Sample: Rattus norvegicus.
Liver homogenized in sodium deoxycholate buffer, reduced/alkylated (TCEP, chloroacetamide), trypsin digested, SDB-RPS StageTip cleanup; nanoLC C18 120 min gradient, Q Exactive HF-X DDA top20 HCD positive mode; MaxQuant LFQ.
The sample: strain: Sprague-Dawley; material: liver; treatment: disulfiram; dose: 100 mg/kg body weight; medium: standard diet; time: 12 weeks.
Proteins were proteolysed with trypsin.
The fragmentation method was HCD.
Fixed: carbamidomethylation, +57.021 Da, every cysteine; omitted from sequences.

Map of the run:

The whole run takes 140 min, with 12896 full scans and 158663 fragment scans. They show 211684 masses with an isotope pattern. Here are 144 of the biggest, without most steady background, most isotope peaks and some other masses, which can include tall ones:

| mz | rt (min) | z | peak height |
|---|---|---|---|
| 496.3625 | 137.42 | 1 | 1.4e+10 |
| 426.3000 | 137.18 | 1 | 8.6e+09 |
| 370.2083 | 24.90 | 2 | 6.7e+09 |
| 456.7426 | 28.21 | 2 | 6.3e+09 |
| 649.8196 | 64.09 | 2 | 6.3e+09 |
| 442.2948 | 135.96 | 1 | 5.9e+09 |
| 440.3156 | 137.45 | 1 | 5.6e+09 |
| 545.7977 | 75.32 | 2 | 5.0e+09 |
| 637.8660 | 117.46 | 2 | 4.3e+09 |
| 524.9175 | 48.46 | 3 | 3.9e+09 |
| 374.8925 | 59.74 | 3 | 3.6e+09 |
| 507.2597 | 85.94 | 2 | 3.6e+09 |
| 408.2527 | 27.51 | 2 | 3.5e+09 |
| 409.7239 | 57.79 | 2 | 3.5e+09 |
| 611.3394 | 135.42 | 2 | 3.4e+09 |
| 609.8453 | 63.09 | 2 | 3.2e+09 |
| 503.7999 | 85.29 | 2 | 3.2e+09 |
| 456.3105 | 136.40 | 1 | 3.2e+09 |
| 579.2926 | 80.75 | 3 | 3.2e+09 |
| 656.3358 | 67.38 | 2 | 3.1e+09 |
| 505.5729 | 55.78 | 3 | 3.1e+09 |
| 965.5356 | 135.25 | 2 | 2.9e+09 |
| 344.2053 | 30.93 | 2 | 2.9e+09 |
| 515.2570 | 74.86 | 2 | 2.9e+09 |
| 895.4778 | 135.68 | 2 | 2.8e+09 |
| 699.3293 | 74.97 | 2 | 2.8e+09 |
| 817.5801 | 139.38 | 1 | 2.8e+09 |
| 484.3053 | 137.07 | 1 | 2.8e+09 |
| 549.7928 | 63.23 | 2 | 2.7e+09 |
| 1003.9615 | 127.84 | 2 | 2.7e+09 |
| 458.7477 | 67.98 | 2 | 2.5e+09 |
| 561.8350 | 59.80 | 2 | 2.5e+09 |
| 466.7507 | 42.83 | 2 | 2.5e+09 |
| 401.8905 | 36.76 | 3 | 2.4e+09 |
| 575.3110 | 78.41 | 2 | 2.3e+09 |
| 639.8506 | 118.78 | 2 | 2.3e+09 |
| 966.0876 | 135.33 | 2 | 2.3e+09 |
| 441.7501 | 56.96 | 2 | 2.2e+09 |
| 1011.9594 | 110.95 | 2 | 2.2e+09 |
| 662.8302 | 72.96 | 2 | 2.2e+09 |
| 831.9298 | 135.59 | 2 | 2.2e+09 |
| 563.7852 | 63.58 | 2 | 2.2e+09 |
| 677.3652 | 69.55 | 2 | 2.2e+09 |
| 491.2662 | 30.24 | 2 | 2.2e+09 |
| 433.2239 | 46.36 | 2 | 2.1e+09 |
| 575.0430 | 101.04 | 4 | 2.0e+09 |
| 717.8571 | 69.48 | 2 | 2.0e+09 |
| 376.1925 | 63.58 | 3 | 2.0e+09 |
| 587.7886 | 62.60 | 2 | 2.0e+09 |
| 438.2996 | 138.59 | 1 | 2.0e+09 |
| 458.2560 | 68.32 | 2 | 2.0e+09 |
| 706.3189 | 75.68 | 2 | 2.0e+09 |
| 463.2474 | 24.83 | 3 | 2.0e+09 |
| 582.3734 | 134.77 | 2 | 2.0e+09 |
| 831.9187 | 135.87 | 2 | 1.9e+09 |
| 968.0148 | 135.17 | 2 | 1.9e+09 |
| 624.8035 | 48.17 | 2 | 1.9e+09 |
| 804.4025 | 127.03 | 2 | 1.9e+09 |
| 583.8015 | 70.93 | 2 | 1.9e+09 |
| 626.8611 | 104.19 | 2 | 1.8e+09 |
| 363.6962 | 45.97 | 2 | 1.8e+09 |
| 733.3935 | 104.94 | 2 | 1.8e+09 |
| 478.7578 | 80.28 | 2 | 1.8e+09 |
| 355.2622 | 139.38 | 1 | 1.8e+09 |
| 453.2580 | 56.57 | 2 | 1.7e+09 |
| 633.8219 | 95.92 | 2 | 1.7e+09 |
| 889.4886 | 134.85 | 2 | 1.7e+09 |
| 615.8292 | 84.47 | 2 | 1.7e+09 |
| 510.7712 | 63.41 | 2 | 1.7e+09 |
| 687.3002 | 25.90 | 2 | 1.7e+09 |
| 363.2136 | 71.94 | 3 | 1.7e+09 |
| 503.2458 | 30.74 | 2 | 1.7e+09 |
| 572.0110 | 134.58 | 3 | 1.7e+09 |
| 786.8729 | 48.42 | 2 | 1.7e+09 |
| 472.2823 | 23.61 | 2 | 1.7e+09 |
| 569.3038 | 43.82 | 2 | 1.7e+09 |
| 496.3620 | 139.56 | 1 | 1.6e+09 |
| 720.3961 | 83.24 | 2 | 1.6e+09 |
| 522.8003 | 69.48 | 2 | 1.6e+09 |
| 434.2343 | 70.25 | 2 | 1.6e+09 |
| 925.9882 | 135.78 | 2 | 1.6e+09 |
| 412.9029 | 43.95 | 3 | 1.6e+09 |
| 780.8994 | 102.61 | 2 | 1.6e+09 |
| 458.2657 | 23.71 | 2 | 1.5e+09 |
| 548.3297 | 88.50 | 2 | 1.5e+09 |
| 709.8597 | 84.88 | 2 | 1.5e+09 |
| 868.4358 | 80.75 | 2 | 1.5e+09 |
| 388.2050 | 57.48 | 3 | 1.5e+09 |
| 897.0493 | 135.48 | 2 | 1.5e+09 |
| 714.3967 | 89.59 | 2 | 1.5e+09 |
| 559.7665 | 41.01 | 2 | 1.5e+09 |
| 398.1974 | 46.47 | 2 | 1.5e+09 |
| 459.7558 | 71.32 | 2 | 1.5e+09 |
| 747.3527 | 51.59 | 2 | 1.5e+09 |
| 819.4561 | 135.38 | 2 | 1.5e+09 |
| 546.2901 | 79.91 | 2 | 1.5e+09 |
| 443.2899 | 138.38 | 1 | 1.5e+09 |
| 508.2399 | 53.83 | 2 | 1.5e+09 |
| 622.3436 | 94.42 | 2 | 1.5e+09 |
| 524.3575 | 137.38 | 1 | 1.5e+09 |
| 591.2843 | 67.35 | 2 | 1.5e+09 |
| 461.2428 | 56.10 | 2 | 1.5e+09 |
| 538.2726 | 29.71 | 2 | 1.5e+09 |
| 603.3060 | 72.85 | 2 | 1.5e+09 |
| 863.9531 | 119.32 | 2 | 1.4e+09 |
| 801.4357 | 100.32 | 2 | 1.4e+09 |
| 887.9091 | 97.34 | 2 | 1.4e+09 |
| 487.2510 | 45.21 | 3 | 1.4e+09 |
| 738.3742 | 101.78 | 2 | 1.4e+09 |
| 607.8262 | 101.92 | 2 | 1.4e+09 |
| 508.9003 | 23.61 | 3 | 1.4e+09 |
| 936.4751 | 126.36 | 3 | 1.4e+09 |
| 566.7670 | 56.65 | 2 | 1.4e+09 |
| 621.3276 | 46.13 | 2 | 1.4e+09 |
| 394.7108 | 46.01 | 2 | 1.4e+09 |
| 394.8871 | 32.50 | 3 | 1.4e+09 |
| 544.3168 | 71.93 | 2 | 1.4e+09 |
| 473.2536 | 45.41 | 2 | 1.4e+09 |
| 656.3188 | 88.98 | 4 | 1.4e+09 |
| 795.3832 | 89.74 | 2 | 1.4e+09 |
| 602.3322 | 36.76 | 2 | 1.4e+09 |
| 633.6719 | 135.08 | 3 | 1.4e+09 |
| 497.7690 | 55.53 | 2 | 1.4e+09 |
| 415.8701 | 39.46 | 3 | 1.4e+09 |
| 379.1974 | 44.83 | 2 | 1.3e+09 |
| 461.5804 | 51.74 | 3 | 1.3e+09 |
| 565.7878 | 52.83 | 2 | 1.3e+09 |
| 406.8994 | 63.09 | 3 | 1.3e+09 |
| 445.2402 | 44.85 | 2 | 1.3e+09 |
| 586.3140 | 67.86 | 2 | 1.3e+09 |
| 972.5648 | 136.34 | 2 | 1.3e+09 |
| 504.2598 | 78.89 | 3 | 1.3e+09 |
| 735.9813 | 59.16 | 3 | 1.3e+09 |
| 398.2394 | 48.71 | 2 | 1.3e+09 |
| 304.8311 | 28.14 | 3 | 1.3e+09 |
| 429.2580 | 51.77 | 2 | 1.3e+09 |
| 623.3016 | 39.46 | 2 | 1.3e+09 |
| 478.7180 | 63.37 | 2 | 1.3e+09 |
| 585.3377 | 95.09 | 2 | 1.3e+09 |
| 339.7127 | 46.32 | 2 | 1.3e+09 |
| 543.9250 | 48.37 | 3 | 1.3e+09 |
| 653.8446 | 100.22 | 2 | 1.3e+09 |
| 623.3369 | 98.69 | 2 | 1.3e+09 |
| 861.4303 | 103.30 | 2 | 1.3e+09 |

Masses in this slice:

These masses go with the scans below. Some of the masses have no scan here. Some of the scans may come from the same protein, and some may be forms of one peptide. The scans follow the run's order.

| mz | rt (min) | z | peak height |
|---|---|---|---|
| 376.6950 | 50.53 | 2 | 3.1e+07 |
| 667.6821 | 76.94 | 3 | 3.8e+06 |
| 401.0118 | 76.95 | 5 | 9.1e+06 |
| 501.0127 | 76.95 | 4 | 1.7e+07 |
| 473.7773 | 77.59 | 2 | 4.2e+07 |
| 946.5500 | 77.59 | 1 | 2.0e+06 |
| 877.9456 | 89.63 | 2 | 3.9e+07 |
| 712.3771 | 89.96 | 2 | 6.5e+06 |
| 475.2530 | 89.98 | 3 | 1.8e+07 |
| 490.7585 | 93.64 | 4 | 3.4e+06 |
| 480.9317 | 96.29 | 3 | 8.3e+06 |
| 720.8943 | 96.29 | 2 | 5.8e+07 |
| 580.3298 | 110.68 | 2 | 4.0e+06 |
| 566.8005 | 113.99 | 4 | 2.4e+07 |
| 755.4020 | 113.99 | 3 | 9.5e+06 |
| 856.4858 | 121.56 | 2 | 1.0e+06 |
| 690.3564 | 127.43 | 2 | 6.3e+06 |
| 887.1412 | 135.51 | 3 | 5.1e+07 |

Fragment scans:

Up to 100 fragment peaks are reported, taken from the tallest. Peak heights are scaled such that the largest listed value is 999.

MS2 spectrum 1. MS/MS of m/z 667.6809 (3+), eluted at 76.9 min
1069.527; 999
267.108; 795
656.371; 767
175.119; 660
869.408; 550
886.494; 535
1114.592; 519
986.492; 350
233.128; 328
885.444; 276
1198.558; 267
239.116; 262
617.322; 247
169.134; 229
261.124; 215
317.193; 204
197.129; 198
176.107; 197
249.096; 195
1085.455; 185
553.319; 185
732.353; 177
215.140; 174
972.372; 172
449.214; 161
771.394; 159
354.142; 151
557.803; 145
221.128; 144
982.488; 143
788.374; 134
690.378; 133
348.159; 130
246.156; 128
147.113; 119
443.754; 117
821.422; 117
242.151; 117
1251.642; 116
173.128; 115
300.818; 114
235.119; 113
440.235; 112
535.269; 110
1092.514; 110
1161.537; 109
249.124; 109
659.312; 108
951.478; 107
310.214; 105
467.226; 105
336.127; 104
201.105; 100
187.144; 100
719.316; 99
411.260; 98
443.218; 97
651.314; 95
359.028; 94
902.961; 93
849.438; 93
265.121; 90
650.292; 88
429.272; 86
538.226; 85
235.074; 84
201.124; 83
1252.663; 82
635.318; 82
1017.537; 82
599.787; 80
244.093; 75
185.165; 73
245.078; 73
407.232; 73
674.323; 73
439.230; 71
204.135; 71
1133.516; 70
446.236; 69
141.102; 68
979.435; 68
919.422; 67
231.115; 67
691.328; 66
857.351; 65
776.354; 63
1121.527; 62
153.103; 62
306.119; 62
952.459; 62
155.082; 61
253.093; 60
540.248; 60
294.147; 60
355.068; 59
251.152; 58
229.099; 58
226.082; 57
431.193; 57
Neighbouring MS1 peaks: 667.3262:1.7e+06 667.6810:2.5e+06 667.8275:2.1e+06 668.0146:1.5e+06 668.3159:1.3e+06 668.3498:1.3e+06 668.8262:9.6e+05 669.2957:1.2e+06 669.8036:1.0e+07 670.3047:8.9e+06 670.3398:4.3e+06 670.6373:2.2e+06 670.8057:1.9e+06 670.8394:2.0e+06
Peak identities:
  175.119 y1
  440.235 y3
  553.319 y4
  690.378 y5
  886.494 y7
  443.754 y7++
  1017.537 y8
  1114.592 y9
  557.803 y9++
  1251.642 y10
  821.422 y13++
  902.961 y14++
  951.478 y15++
  197.129 b2
  169.134 a2
  538.226 int PYYN
  651.314 int PYYNI
  788.374 int PYYNIH
Rank 1: VPYYNIHPMPVHLHQR (confidence 99%)
From: GDH/6PGL endoplasmic bifunctional protein (H6pd, A6IUC4)
Probably co-isolated: LSM(ox)TNDPLEAAR [z=2] - b2 201.124, y2 246.156, y3 317.193, b3 348.159, y4 446.236, y6 656.371, y7 771.394, y8 885.444, y9 986.492, y10 1133.516

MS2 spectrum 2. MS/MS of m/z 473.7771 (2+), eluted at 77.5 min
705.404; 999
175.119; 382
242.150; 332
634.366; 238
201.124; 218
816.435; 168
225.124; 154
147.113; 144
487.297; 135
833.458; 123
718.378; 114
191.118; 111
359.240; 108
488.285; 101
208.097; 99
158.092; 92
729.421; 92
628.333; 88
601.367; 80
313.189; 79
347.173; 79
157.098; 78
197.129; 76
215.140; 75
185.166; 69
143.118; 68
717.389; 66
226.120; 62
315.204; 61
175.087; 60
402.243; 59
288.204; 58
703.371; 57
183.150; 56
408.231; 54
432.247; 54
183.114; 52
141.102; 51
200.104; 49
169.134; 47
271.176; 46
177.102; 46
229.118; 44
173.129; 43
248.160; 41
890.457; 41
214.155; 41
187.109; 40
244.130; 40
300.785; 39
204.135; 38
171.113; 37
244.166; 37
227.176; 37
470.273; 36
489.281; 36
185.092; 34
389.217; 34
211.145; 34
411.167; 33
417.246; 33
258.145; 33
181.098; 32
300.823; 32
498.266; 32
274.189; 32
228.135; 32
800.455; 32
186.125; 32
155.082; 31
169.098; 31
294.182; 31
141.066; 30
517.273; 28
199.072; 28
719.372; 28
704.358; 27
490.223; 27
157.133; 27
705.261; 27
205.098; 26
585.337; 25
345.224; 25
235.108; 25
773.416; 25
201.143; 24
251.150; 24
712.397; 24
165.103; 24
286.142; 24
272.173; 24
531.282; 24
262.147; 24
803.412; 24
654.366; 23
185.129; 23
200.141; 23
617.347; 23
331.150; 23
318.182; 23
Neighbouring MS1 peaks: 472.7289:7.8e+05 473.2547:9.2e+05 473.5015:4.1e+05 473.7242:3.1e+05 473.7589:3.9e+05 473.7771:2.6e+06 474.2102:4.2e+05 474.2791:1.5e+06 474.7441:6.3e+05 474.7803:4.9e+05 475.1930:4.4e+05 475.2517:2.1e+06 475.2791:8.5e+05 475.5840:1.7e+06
Peak identities:
  175.119 y1
  288.204 y2
  359.240 y3
  487.297 y4
  634.366 y5
  705.404 y6
  833.458 y7
  242.150 b2
  313.189 b3
  158.092 y1-NH3
  271.176 y2-NH3
  470.273 y4-NH3
  617.347 y5-NH3
  816.435 y7-NH3
  225.124 b2-NH3
  214.155 a2
  157.133 int AL-CO
  185.129 int AL
  200.104 int QA
  347.173 int QAF
Rank 1: LQAFQALR (confidence 99%)
From: GDH/6PGL endoplasmic bifunctional protein (H6pd, A6IUC4)

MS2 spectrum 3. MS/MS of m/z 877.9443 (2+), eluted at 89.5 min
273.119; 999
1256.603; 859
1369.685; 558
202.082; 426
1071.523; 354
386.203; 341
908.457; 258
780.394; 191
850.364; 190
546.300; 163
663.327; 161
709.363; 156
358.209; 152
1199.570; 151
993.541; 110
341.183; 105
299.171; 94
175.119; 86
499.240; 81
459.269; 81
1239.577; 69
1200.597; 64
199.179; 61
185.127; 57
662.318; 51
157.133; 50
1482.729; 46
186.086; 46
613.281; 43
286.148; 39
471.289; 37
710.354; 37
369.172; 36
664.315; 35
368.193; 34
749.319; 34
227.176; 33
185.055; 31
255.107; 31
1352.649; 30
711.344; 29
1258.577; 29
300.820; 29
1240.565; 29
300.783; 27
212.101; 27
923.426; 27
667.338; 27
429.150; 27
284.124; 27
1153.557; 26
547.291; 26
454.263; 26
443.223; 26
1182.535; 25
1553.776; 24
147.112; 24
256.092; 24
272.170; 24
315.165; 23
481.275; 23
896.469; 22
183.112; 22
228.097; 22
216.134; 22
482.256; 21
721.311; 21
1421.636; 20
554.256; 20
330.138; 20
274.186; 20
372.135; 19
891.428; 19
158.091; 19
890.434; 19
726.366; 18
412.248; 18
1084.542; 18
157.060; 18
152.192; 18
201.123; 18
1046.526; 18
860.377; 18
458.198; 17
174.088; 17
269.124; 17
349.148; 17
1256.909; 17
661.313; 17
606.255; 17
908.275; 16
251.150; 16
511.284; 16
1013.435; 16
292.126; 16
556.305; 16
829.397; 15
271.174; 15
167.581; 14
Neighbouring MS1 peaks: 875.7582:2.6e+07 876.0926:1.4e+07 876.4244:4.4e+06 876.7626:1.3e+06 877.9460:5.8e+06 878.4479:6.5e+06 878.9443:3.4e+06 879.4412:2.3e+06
Peak identities:
  175.119 y1
  274.186 y2
  459.269 y4
  546.300 y5
  709.363 y6
  780.394 y7
  908.457 y8
  1071.523 y9
  1199.570 y10
  1256.603 y11
  1369.685 y12
  202.082 b2
  273.119 b3
  386.203 b4
  556.305 b6
  1046.526 b10
  158.091 y1-NH3
  891.428 y8-NH3
  1239.577 y11-NH3
  1352.649 y12-NH3
  185.055 b2-NH3
  255.107 b3-H2O
  256.092 b3-NH3
  368.193 b4-H2O
  481.275 b5-H2O
  482.256 b5-NH3
  667.338 b7-NH3
  174.088 a2
  358.209 a4
  157.133 int AI-CO
  185.127 int AI
  186.086 int NA
  199.179 int IL-CO
  227.176 int IL
  299.171 int NAI
  349.148 int GQY
Rank 1: SNAILGQYQAYSGQVR (confidence 99%)
From: GDH/6PGL endoplasmic bifunctional protein (H6pd, A6IUC4)

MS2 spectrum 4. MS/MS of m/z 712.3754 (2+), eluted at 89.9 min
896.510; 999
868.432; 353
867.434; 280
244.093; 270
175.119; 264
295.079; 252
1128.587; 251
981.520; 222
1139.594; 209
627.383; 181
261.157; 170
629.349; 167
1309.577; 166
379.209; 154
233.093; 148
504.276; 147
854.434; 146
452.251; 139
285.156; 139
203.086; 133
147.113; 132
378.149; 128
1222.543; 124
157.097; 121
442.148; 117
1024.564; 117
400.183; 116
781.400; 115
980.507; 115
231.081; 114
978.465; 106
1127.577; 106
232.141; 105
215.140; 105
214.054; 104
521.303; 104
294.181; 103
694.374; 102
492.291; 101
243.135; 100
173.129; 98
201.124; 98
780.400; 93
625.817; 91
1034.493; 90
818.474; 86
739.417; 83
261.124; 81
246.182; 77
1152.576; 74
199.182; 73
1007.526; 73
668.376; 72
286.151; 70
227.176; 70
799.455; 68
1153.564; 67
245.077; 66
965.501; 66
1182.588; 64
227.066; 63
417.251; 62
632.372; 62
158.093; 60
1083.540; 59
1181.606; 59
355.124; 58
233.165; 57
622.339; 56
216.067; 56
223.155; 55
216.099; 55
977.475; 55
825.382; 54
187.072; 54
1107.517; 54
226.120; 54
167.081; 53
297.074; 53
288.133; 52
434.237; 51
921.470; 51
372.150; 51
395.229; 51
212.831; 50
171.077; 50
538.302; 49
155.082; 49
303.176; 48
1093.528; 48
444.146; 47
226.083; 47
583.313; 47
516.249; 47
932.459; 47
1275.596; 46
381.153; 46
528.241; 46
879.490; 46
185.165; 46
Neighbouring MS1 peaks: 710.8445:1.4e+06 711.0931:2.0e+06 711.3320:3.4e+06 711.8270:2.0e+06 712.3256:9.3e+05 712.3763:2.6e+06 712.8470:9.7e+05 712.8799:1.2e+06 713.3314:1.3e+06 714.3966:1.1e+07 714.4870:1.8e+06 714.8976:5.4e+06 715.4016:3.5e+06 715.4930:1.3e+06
Peak identities:
  175.119 y1
  232.141 y2
  379.209 y3
  492.291 y4
  629.349 y5
  799.455 y7
  896.510 y8
  1024.564 y9
  1139.594 y10
  157.097 b2
  285.156 b3
  400.183 b4
  528.241 b5
  932.459 b9
  158.093 y1-NH3
  879.490 y8-NH3
  504.276 y9-NH3++
  625.817 y11-NH3++
  372.150 int QDQ
Rank 1: GVQDQPGLHLFGR (confidence 99%)
From: GDH/6PGL endoplasmic bifunctional protein (H6pd, A6IUC4)

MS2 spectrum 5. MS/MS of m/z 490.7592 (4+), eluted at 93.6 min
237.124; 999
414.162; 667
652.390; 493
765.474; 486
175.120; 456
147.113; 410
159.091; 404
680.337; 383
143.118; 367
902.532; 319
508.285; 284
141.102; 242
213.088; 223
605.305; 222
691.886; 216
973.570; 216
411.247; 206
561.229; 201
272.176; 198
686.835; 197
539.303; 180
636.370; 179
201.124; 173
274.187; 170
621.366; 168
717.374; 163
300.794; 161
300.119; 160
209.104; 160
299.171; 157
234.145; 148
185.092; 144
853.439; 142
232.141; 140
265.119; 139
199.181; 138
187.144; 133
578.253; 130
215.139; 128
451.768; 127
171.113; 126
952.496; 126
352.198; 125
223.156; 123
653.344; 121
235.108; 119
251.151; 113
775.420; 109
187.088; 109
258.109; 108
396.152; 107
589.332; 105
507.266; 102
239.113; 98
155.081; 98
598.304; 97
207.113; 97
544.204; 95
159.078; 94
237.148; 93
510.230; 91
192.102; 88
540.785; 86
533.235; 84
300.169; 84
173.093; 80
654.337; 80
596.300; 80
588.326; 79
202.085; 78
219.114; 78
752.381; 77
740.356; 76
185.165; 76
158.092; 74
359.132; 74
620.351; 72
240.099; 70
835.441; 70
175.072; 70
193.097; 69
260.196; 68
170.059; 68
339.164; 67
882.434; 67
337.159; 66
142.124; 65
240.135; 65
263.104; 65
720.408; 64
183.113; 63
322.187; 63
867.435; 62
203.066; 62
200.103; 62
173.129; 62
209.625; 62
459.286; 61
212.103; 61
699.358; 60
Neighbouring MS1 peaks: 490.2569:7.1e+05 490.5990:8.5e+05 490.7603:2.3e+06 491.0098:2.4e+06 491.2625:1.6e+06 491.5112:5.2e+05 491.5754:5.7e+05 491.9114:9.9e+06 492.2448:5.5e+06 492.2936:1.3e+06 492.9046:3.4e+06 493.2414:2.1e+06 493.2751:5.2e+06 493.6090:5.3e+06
Peak identities:
  175.120 y1
  274.187 y2
  411.247 y3
  539.303 y4
  652.390 y5
  765.474 y6
  902.532 y7
  451.768 y7++
  973.570 y8
  636.370 y11++
  213.088 b2
  300.119 b3
  414.162 b4
  561.229 b5
  158.092 y1-NH3
  691.886 y12-NH3++
  396.152 b4-H2O
  544.204 b5-NH3
  185.092 a2
  533.235 a5
  299.171 int QGL
  322.187 int AHL
Rank 1: PDSNFQGLQAHLLQHVR (confidence 99%)
From: GDH/6PGL endoplasmic bifunctional protein (H6pd, A6IUC4)

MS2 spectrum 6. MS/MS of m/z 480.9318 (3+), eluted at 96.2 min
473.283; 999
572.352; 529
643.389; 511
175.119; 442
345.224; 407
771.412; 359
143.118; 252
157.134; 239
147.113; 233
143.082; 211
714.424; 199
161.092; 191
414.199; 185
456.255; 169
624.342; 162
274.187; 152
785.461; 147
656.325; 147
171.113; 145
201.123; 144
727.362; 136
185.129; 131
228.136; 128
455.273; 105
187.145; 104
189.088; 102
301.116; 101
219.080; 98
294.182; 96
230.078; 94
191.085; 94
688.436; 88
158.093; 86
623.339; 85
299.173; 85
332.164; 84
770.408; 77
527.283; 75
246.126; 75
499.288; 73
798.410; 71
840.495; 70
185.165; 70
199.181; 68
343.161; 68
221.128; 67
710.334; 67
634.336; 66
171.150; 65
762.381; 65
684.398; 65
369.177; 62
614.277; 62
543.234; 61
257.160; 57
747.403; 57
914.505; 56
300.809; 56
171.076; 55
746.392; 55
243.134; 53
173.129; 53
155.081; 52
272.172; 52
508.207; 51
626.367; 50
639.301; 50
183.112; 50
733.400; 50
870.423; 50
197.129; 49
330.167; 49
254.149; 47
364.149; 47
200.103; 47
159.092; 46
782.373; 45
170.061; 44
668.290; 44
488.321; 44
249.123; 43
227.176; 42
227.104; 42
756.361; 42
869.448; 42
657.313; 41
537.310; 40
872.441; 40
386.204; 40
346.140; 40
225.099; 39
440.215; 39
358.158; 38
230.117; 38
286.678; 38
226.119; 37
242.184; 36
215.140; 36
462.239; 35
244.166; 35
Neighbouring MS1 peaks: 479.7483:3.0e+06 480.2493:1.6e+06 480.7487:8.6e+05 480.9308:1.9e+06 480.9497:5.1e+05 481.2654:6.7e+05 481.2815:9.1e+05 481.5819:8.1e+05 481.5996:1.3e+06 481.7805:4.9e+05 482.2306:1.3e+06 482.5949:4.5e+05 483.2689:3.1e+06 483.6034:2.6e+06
Peak identities:
  175.119 y1
  274.187 y2
  345.224 y3
  473.283 y4
  572.352 y5
  286.678 y5++
  643.389 y6
  714.424 y7
  785.461 y8
  914.505 y9
  185.129 b2
  299.173 b3
  414.199 b4
  527.283 b5
  656.325 b6
  727.362 b7
  158.093 y1-NH3
  257.160 y2-NH3
  455.273 y4-H2O
  456.255 y4-NH3
  626.367 y6-NH3
  639.301 b6-NH3
  710.334 b7-NH3
  157.134 a2
  386.204 a4
  499.288 a5
  143.082 int AA
  143.118 int AV-CO
  171.113 int AV
  200.103 int QA
  215.140 int IE-CO
  228.136 int VQ
  230.078 int ND
  243.134 int IE
  301.116 int AND
  343.161 int NDI
  358.158 int DIE
Rank 1: LANDIEAAAVQAVR (confidence 99%)
From: GDH/6PGL endoplasmic bifunctional protein (H6pd, A6IUC4)

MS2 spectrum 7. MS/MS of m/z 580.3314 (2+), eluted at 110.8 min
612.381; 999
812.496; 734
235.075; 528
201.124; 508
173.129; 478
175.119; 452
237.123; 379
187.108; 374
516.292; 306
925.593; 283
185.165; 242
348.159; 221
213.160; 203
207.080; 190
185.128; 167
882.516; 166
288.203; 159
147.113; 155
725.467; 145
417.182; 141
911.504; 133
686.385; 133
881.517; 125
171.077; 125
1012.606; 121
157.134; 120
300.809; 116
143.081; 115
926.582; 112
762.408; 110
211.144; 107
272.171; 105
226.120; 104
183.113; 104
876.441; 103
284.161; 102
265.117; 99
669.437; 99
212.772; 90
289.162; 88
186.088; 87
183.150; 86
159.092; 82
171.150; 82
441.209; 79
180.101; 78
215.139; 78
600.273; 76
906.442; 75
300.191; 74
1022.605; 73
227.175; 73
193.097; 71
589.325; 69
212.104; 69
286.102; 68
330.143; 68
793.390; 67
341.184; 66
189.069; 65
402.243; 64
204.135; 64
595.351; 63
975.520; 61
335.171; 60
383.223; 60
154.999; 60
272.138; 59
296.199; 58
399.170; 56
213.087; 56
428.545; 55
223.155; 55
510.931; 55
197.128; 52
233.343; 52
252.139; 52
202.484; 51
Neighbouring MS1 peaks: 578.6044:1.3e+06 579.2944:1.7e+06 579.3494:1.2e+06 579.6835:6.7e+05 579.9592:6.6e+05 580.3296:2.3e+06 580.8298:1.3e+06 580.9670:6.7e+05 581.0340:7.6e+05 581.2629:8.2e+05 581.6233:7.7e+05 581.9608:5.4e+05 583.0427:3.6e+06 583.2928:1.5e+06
Peak identities:
  175.119 y1
  289.162 y2
  402.243 y3
  612.381 y5
  725.467 y6
  812.496 y7
  925.593 y8
  1012.606 y9
  235.075 b2
  348.159 b3
  272.138 y2-NH3
  595.351 y5-NH3
  171.077 b2-CH4SO
  284.161 b3-CH4SO
  417.182 b4-H2O
  207.080 a2
Rank 1: M(ox)SLSLPLINR (confidence 99%)
From: GDH/6PGL endoplasmic bifunctional protein (H6pd, A6IUC4)

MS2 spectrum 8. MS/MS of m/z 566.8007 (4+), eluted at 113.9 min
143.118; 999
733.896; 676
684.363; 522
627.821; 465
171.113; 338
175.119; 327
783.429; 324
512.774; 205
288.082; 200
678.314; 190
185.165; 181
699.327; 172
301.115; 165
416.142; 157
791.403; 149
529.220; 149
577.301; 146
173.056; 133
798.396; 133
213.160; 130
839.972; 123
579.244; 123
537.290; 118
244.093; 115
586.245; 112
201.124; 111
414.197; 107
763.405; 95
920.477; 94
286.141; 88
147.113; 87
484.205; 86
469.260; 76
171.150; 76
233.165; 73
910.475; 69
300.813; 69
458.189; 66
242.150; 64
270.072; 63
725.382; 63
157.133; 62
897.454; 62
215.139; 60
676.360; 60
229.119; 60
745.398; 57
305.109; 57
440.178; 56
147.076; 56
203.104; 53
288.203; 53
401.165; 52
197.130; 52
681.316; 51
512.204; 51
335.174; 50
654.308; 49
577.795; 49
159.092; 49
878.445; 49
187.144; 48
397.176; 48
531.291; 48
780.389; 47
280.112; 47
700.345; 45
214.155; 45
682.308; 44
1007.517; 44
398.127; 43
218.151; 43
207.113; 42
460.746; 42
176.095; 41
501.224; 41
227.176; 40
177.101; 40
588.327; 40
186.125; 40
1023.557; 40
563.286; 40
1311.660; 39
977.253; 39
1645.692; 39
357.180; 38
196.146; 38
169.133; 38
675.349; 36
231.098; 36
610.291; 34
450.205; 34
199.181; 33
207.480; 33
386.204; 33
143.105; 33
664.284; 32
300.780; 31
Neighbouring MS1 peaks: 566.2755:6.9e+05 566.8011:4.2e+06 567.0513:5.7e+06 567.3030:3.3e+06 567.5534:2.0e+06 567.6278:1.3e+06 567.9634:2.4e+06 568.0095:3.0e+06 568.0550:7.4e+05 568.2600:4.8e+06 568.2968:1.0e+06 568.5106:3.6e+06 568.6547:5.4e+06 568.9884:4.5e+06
Peak identities:
  175.119 y1
  537.290 y4
  469.260 y7++
  512.774 y8++
  577.301 y9++
  627.821 y10++
  684.363 y11++
  733.896 y12++
  783.429 y13++
  839.972 y14++
  171.113 b2
  286.141 b3
  458.189 b5
  586.245 b6
  699.327 b7
  798.396 b8
  676.360 y5-NH3
  920.477 y7-NH3
  460.746 y7-NH3++
  1007.517 y8-NH3
  675.349 y11-H2O++
  725.382 y12-NH3++
  440.178 b5-H2O
  681.316 b7-H2O
  682.308 b7-NH3
  780.389 b8-H2O
  143.118 a2
  173.056 int DG
  185.165 int LV-CO
  187.144 int LT-CO
  197.130 int LT-H2O
  201.124 int LD-CO
  203.104 int TE-CO
  213.160 int LV
  214.155 int QL-CO
  215.139 int LT
  229.119 int LD
  231.098 int TE
  242.150 int QL
  244.093 int DQ
  288.082 int DGD
  301.115 int GDQ
  401.165 int LDGD
  414.197 int GDQL
  416.142 int DGDQ
  763.405 int PFRPHQ
Rank 1: GLDGDQLVVLTESPFRPHQR (confidence 99%)
From: GDH/6PGL endoplasmic bifunctional protein (H6pd, A6IUC4)

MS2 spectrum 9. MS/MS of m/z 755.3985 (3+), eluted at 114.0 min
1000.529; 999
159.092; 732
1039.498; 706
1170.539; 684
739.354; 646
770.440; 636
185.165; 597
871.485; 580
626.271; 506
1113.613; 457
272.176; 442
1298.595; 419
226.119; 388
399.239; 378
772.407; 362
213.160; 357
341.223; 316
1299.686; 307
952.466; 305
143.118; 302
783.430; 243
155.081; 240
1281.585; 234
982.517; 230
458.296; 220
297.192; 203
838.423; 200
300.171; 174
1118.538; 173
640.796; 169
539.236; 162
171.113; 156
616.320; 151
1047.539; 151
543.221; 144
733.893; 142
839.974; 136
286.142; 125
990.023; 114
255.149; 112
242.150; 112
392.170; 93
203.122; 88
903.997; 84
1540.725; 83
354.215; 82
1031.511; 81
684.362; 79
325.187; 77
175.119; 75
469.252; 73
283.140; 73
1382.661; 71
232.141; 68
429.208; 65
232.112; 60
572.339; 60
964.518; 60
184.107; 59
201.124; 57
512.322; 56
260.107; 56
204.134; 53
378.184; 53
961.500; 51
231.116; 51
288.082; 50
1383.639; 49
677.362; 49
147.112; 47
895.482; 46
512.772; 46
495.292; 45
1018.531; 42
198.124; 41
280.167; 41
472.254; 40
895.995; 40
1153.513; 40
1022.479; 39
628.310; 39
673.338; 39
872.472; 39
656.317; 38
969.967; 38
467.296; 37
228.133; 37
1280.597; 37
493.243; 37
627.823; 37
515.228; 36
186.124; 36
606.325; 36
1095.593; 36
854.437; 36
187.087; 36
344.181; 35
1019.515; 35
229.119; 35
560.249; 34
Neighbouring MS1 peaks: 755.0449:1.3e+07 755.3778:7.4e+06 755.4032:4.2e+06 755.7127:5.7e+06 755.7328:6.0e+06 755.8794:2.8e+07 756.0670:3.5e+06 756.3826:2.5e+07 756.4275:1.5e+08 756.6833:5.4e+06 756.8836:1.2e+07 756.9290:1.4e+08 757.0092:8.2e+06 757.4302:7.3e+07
Same neutral mass as scan 8, at another charge and at about the same time. Recurring here: scan 8's y1, y7++, y8++, y10++, y11++, y12++, y13++ and y14++.
Peak identities:
  175.119 y1
  469.252 y7++
  512.772 y8++
  627.823 y10++
  684.362 y11++
  733.893 y12++
  783.430 y13++
  839.974 y14++
  903.997 y15++
  961.500 y16++
  990.023 y17++
  1047.539 y18++
  171.113 b2
  286.142 b3
  895.482 y15-NH3++
  143.118 a2
Rank 1: GLDGDQLVVLTESPFRPHQR (confidence 90%)
From: GDH/6PGL endoplasmic bifunctional protein (H6pd, A6IUC4)
Probably co-isolated: GPAVGIDLGTTYSCVGVFQHGK [z=3] - y1 147.112, b2 155.081, y2 204.134, b3 226.119, b4 325.187, b6 495.292, y5 616.320, y7 772.407, b11 982.517, y9 1031.511, y10 1118.538, y14 1540.725

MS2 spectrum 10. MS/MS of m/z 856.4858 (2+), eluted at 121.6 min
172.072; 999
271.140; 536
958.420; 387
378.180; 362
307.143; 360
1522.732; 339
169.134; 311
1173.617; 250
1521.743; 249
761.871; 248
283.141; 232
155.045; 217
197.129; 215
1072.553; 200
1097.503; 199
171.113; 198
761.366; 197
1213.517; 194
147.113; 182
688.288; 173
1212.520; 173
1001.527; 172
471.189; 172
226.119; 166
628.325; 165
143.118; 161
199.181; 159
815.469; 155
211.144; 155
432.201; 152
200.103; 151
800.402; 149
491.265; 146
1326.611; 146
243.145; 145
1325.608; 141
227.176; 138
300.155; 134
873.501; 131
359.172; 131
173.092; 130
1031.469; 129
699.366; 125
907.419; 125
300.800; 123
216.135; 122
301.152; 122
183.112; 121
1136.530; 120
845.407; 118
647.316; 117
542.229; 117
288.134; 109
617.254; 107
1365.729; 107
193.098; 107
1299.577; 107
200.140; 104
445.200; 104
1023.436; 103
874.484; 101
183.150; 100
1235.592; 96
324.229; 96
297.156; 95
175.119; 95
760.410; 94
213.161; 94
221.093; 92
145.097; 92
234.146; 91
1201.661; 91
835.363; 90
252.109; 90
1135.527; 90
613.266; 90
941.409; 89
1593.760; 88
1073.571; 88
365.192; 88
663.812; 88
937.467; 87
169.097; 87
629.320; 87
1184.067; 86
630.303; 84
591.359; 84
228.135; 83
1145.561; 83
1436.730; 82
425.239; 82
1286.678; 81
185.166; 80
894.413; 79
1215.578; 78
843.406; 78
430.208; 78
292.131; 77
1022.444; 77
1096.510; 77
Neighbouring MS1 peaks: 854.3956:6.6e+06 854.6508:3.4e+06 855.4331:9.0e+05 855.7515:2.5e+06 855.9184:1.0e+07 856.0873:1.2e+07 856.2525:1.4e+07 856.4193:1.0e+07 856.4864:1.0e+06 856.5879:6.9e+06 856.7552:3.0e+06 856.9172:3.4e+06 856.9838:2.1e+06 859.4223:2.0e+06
Peak identities:
  147.113 y1
  234.146 y2
  1001.527 y8
  1072.553 y9
  1173.617 y10
  1286.678 y11
  216.135 b2
  1365.729 b12
Rank 1: KSPLITAWPEELISK (confidence 90%)
From: GDH/6PGL endoplasmic bifunctional protein (H6pd, A6IUC4)
Probably co-isolated: GLELYLDLM(ox)SQPCR [z=2] - b2 171.113, y1 175.119, b3 300.155, y3 432.201, y8 1022.444, y9 1135.527

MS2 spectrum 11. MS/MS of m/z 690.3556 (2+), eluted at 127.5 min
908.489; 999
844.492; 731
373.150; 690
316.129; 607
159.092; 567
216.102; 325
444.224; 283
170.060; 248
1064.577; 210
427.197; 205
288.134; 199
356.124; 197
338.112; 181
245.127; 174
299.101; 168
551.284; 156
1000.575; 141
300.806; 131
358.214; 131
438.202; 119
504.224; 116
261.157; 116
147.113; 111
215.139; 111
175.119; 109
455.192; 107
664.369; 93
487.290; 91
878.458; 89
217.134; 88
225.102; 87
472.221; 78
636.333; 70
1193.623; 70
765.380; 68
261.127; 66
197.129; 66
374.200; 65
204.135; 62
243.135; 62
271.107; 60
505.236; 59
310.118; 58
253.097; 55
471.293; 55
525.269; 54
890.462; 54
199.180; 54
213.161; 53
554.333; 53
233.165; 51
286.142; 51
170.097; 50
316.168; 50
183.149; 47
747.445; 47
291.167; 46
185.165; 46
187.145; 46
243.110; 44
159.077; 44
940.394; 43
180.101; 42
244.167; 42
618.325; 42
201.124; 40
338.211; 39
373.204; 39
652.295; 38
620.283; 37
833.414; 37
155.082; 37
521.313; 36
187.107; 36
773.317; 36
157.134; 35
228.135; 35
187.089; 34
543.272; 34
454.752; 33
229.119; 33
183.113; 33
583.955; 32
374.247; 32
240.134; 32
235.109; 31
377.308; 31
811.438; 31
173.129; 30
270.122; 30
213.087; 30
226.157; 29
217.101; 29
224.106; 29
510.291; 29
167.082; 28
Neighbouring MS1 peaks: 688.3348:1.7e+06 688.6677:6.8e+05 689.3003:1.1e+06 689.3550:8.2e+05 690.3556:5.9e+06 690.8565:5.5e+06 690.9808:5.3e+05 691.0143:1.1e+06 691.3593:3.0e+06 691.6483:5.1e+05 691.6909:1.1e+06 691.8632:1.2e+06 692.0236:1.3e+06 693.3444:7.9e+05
Peak identities:
  147.113 y1
  204.135 y2
  291.167 y3
  438.202 y4
  551.284 y5
  664.369 y6
  811.438 y7
  908.489 y8
  454.752 y8++
  1064.577 y10
  1193.623 y11
  316.129 b2
  373.150 b3
  472.221 b4
  187.107 y2-NH3
  487.290 y5-CH4SO
  747.445 y7-CH4SO
  844.492 y8-CH4SO
  1000.575 y10-CH4SO
  288.134 a2
  444.224 a4
  286.142 int EGV
  358.214 int PFI
  374.247 int FIL
  471.293 int PFIL
  159.092 Imm-W
Rank 1: WEGVPFILM(ox)SGK (confidence 99%)
From: GDH/6PGL endoplasmic bifunctional protein (H6pd, A6IUC4)

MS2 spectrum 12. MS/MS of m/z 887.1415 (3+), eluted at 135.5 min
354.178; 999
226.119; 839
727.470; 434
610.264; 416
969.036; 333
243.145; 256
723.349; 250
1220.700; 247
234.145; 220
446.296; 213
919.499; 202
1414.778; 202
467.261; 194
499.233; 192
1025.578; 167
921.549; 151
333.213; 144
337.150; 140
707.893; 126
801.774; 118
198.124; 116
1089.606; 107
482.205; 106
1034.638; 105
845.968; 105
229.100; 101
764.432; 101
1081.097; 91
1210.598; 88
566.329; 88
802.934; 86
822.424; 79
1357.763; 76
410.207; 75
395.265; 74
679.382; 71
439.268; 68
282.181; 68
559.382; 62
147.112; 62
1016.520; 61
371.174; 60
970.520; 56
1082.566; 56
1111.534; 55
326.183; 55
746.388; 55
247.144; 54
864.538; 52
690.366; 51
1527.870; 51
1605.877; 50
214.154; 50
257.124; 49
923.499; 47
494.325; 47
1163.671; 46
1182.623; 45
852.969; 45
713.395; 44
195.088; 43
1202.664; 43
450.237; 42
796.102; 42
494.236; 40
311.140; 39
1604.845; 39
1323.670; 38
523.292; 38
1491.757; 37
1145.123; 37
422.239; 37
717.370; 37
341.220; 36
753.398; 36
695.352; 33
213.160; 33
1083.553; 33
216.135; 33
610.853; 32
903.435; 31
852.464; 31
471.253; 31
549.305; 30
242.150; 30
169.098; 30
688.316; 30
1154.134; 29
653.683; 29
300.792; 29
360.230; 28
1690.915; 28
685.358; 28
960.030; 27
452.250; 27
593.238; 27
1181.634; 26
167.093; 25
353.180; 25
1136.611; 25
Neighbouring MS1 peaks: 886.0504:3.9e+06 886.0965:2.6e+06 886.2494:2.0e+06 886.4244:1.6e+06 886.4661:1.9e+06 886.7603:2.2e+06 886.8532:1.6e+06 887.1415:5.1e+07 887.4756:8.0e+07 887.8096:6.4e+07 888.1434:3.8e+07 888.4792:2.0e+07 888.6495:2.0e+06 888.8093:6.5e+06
Peak identities:
  147.112 y1
  234.145 y2
  333.213 y3
  446.296 y4
  559.382 y5
  727.470 y7
  864.538 y8
  921.549 y9
  1034.638 y10
  1163.671 y11
  1220.700 y12
  610.853 y12++
  1357.763 y13
  679.382 y13++
  1414.778 y14
  707.893 y14++
  1527.870 y15
  764.432 y15++
  1690.915 y16
  845.968 y16++
  919.499 y17++
  969.036 y18++
  1025.578 y19++
  1081.097 y20++
  1145.123 y21++
  796.102 y22+++
  371.174 b3
  499.233 b4
  610.264 b5
  723.349 b6
  822.424 b7
  216.135 y2-H2O
  960.030 y18-H2O++
  1136.611 y21-NH3++
  482.205 b4-NH3
  593.238 b5-NH3
  695.352 a6
  167.093 int GH-CO
  169.098 int PA
  195.088 int GH
  198.124 int PQ-CO
  213.160 int IV
  226.119 int PQ
  247.144 int VF
  282.181 int PAI
  311.140 int FY
  337.150 int PQQ(-nh3)
  353.180 int QQ(-nh3)I
  360.230 int IVF
  395.265 int PAIL
  410.207 int VFY
  450.237 int LPQQ(-nh3)
  452.250 int QQ(-nh3)IV
  523.292 int IVFY
  549.305 int PQQ(-nh3)IV
Rank 1: CLPQQ(-nh3)IVFYIGHGELGHPAILVSK (confidence 60%) / CLPQ(-nh3)QIVFYIGHGELGHPAILVSK (confidence 10%)
Same sequence; the site is what is uncertain.
From: GDH/6PGL endoplasmic bifunctional protein (H6pd, A6IUC4), if the peptide is right

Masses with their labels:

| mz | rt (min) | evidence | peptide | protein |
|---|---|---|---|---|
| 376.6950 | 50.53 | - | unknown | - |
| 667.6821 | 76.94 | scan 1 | VPYYNIHPMPVHLHQR | H6pd |
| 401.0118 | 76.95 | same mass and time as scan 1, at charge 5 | VPYYNIHPMPVHLHQR | H6pd |
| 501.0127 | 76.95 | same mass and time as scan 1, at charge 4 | VPYYNIHPMPVHLHQR | H6pd |
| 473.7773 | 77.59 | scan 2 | LQAFQALR | H6pd |
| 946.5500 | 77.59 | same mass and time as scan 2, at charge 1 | LQAFQALR | H6pd |
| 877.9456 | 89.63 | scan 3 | SNAILGQYQAYSGQVR | H6pd |
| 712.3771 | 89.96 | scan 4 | GVQDQPGLHLFGR | H6pd |
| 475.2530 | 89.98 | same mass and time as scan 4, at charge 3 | GVQDQPGLHLFGR | H6pd |
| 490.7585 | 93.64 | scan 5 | PDSNFQGLQAHLLQHVR | H6pd |
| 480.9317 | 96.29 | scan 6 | LANDIEAAAVQAVR | H6pd |
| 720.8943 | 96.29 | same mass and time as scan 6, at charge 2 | LANDIEAAAVQAVR | H6pd |
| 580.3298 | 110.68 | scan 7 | M(ox)SLSLPLINR | H6pd |
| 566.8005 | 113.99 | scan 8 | GLDGDQLVVLTESPFRPHQR | H6pd |
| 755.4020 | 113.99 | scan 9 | GLDGDQLVVLTESPFRPHQR | H6pd |
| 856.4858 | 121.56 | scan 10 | KSPLITAWPEELISK | H6pd |
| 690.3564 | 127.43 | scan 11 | WEGVPFILM(ox)SGK | H6pd |
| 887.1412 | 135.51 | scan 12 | CLPQQ(-nh3)IVFYIGHGELGHPAILVSK (uncertain) | H6pd, if the peptide is right |

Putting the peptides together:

- Scans 1, 2, 3, 4, 5, 6, 7, 8, 9, 10 and 11: 10 peptides of GDH/6PGL endoplasmic bifunctional protein (H6pd, A6IUC4). These scans cover residues 299-306, 311-326, 354-365, 435-447, 558-586, 635-667 and 715-744 of its 797 residues. Scan 12 may belong here too.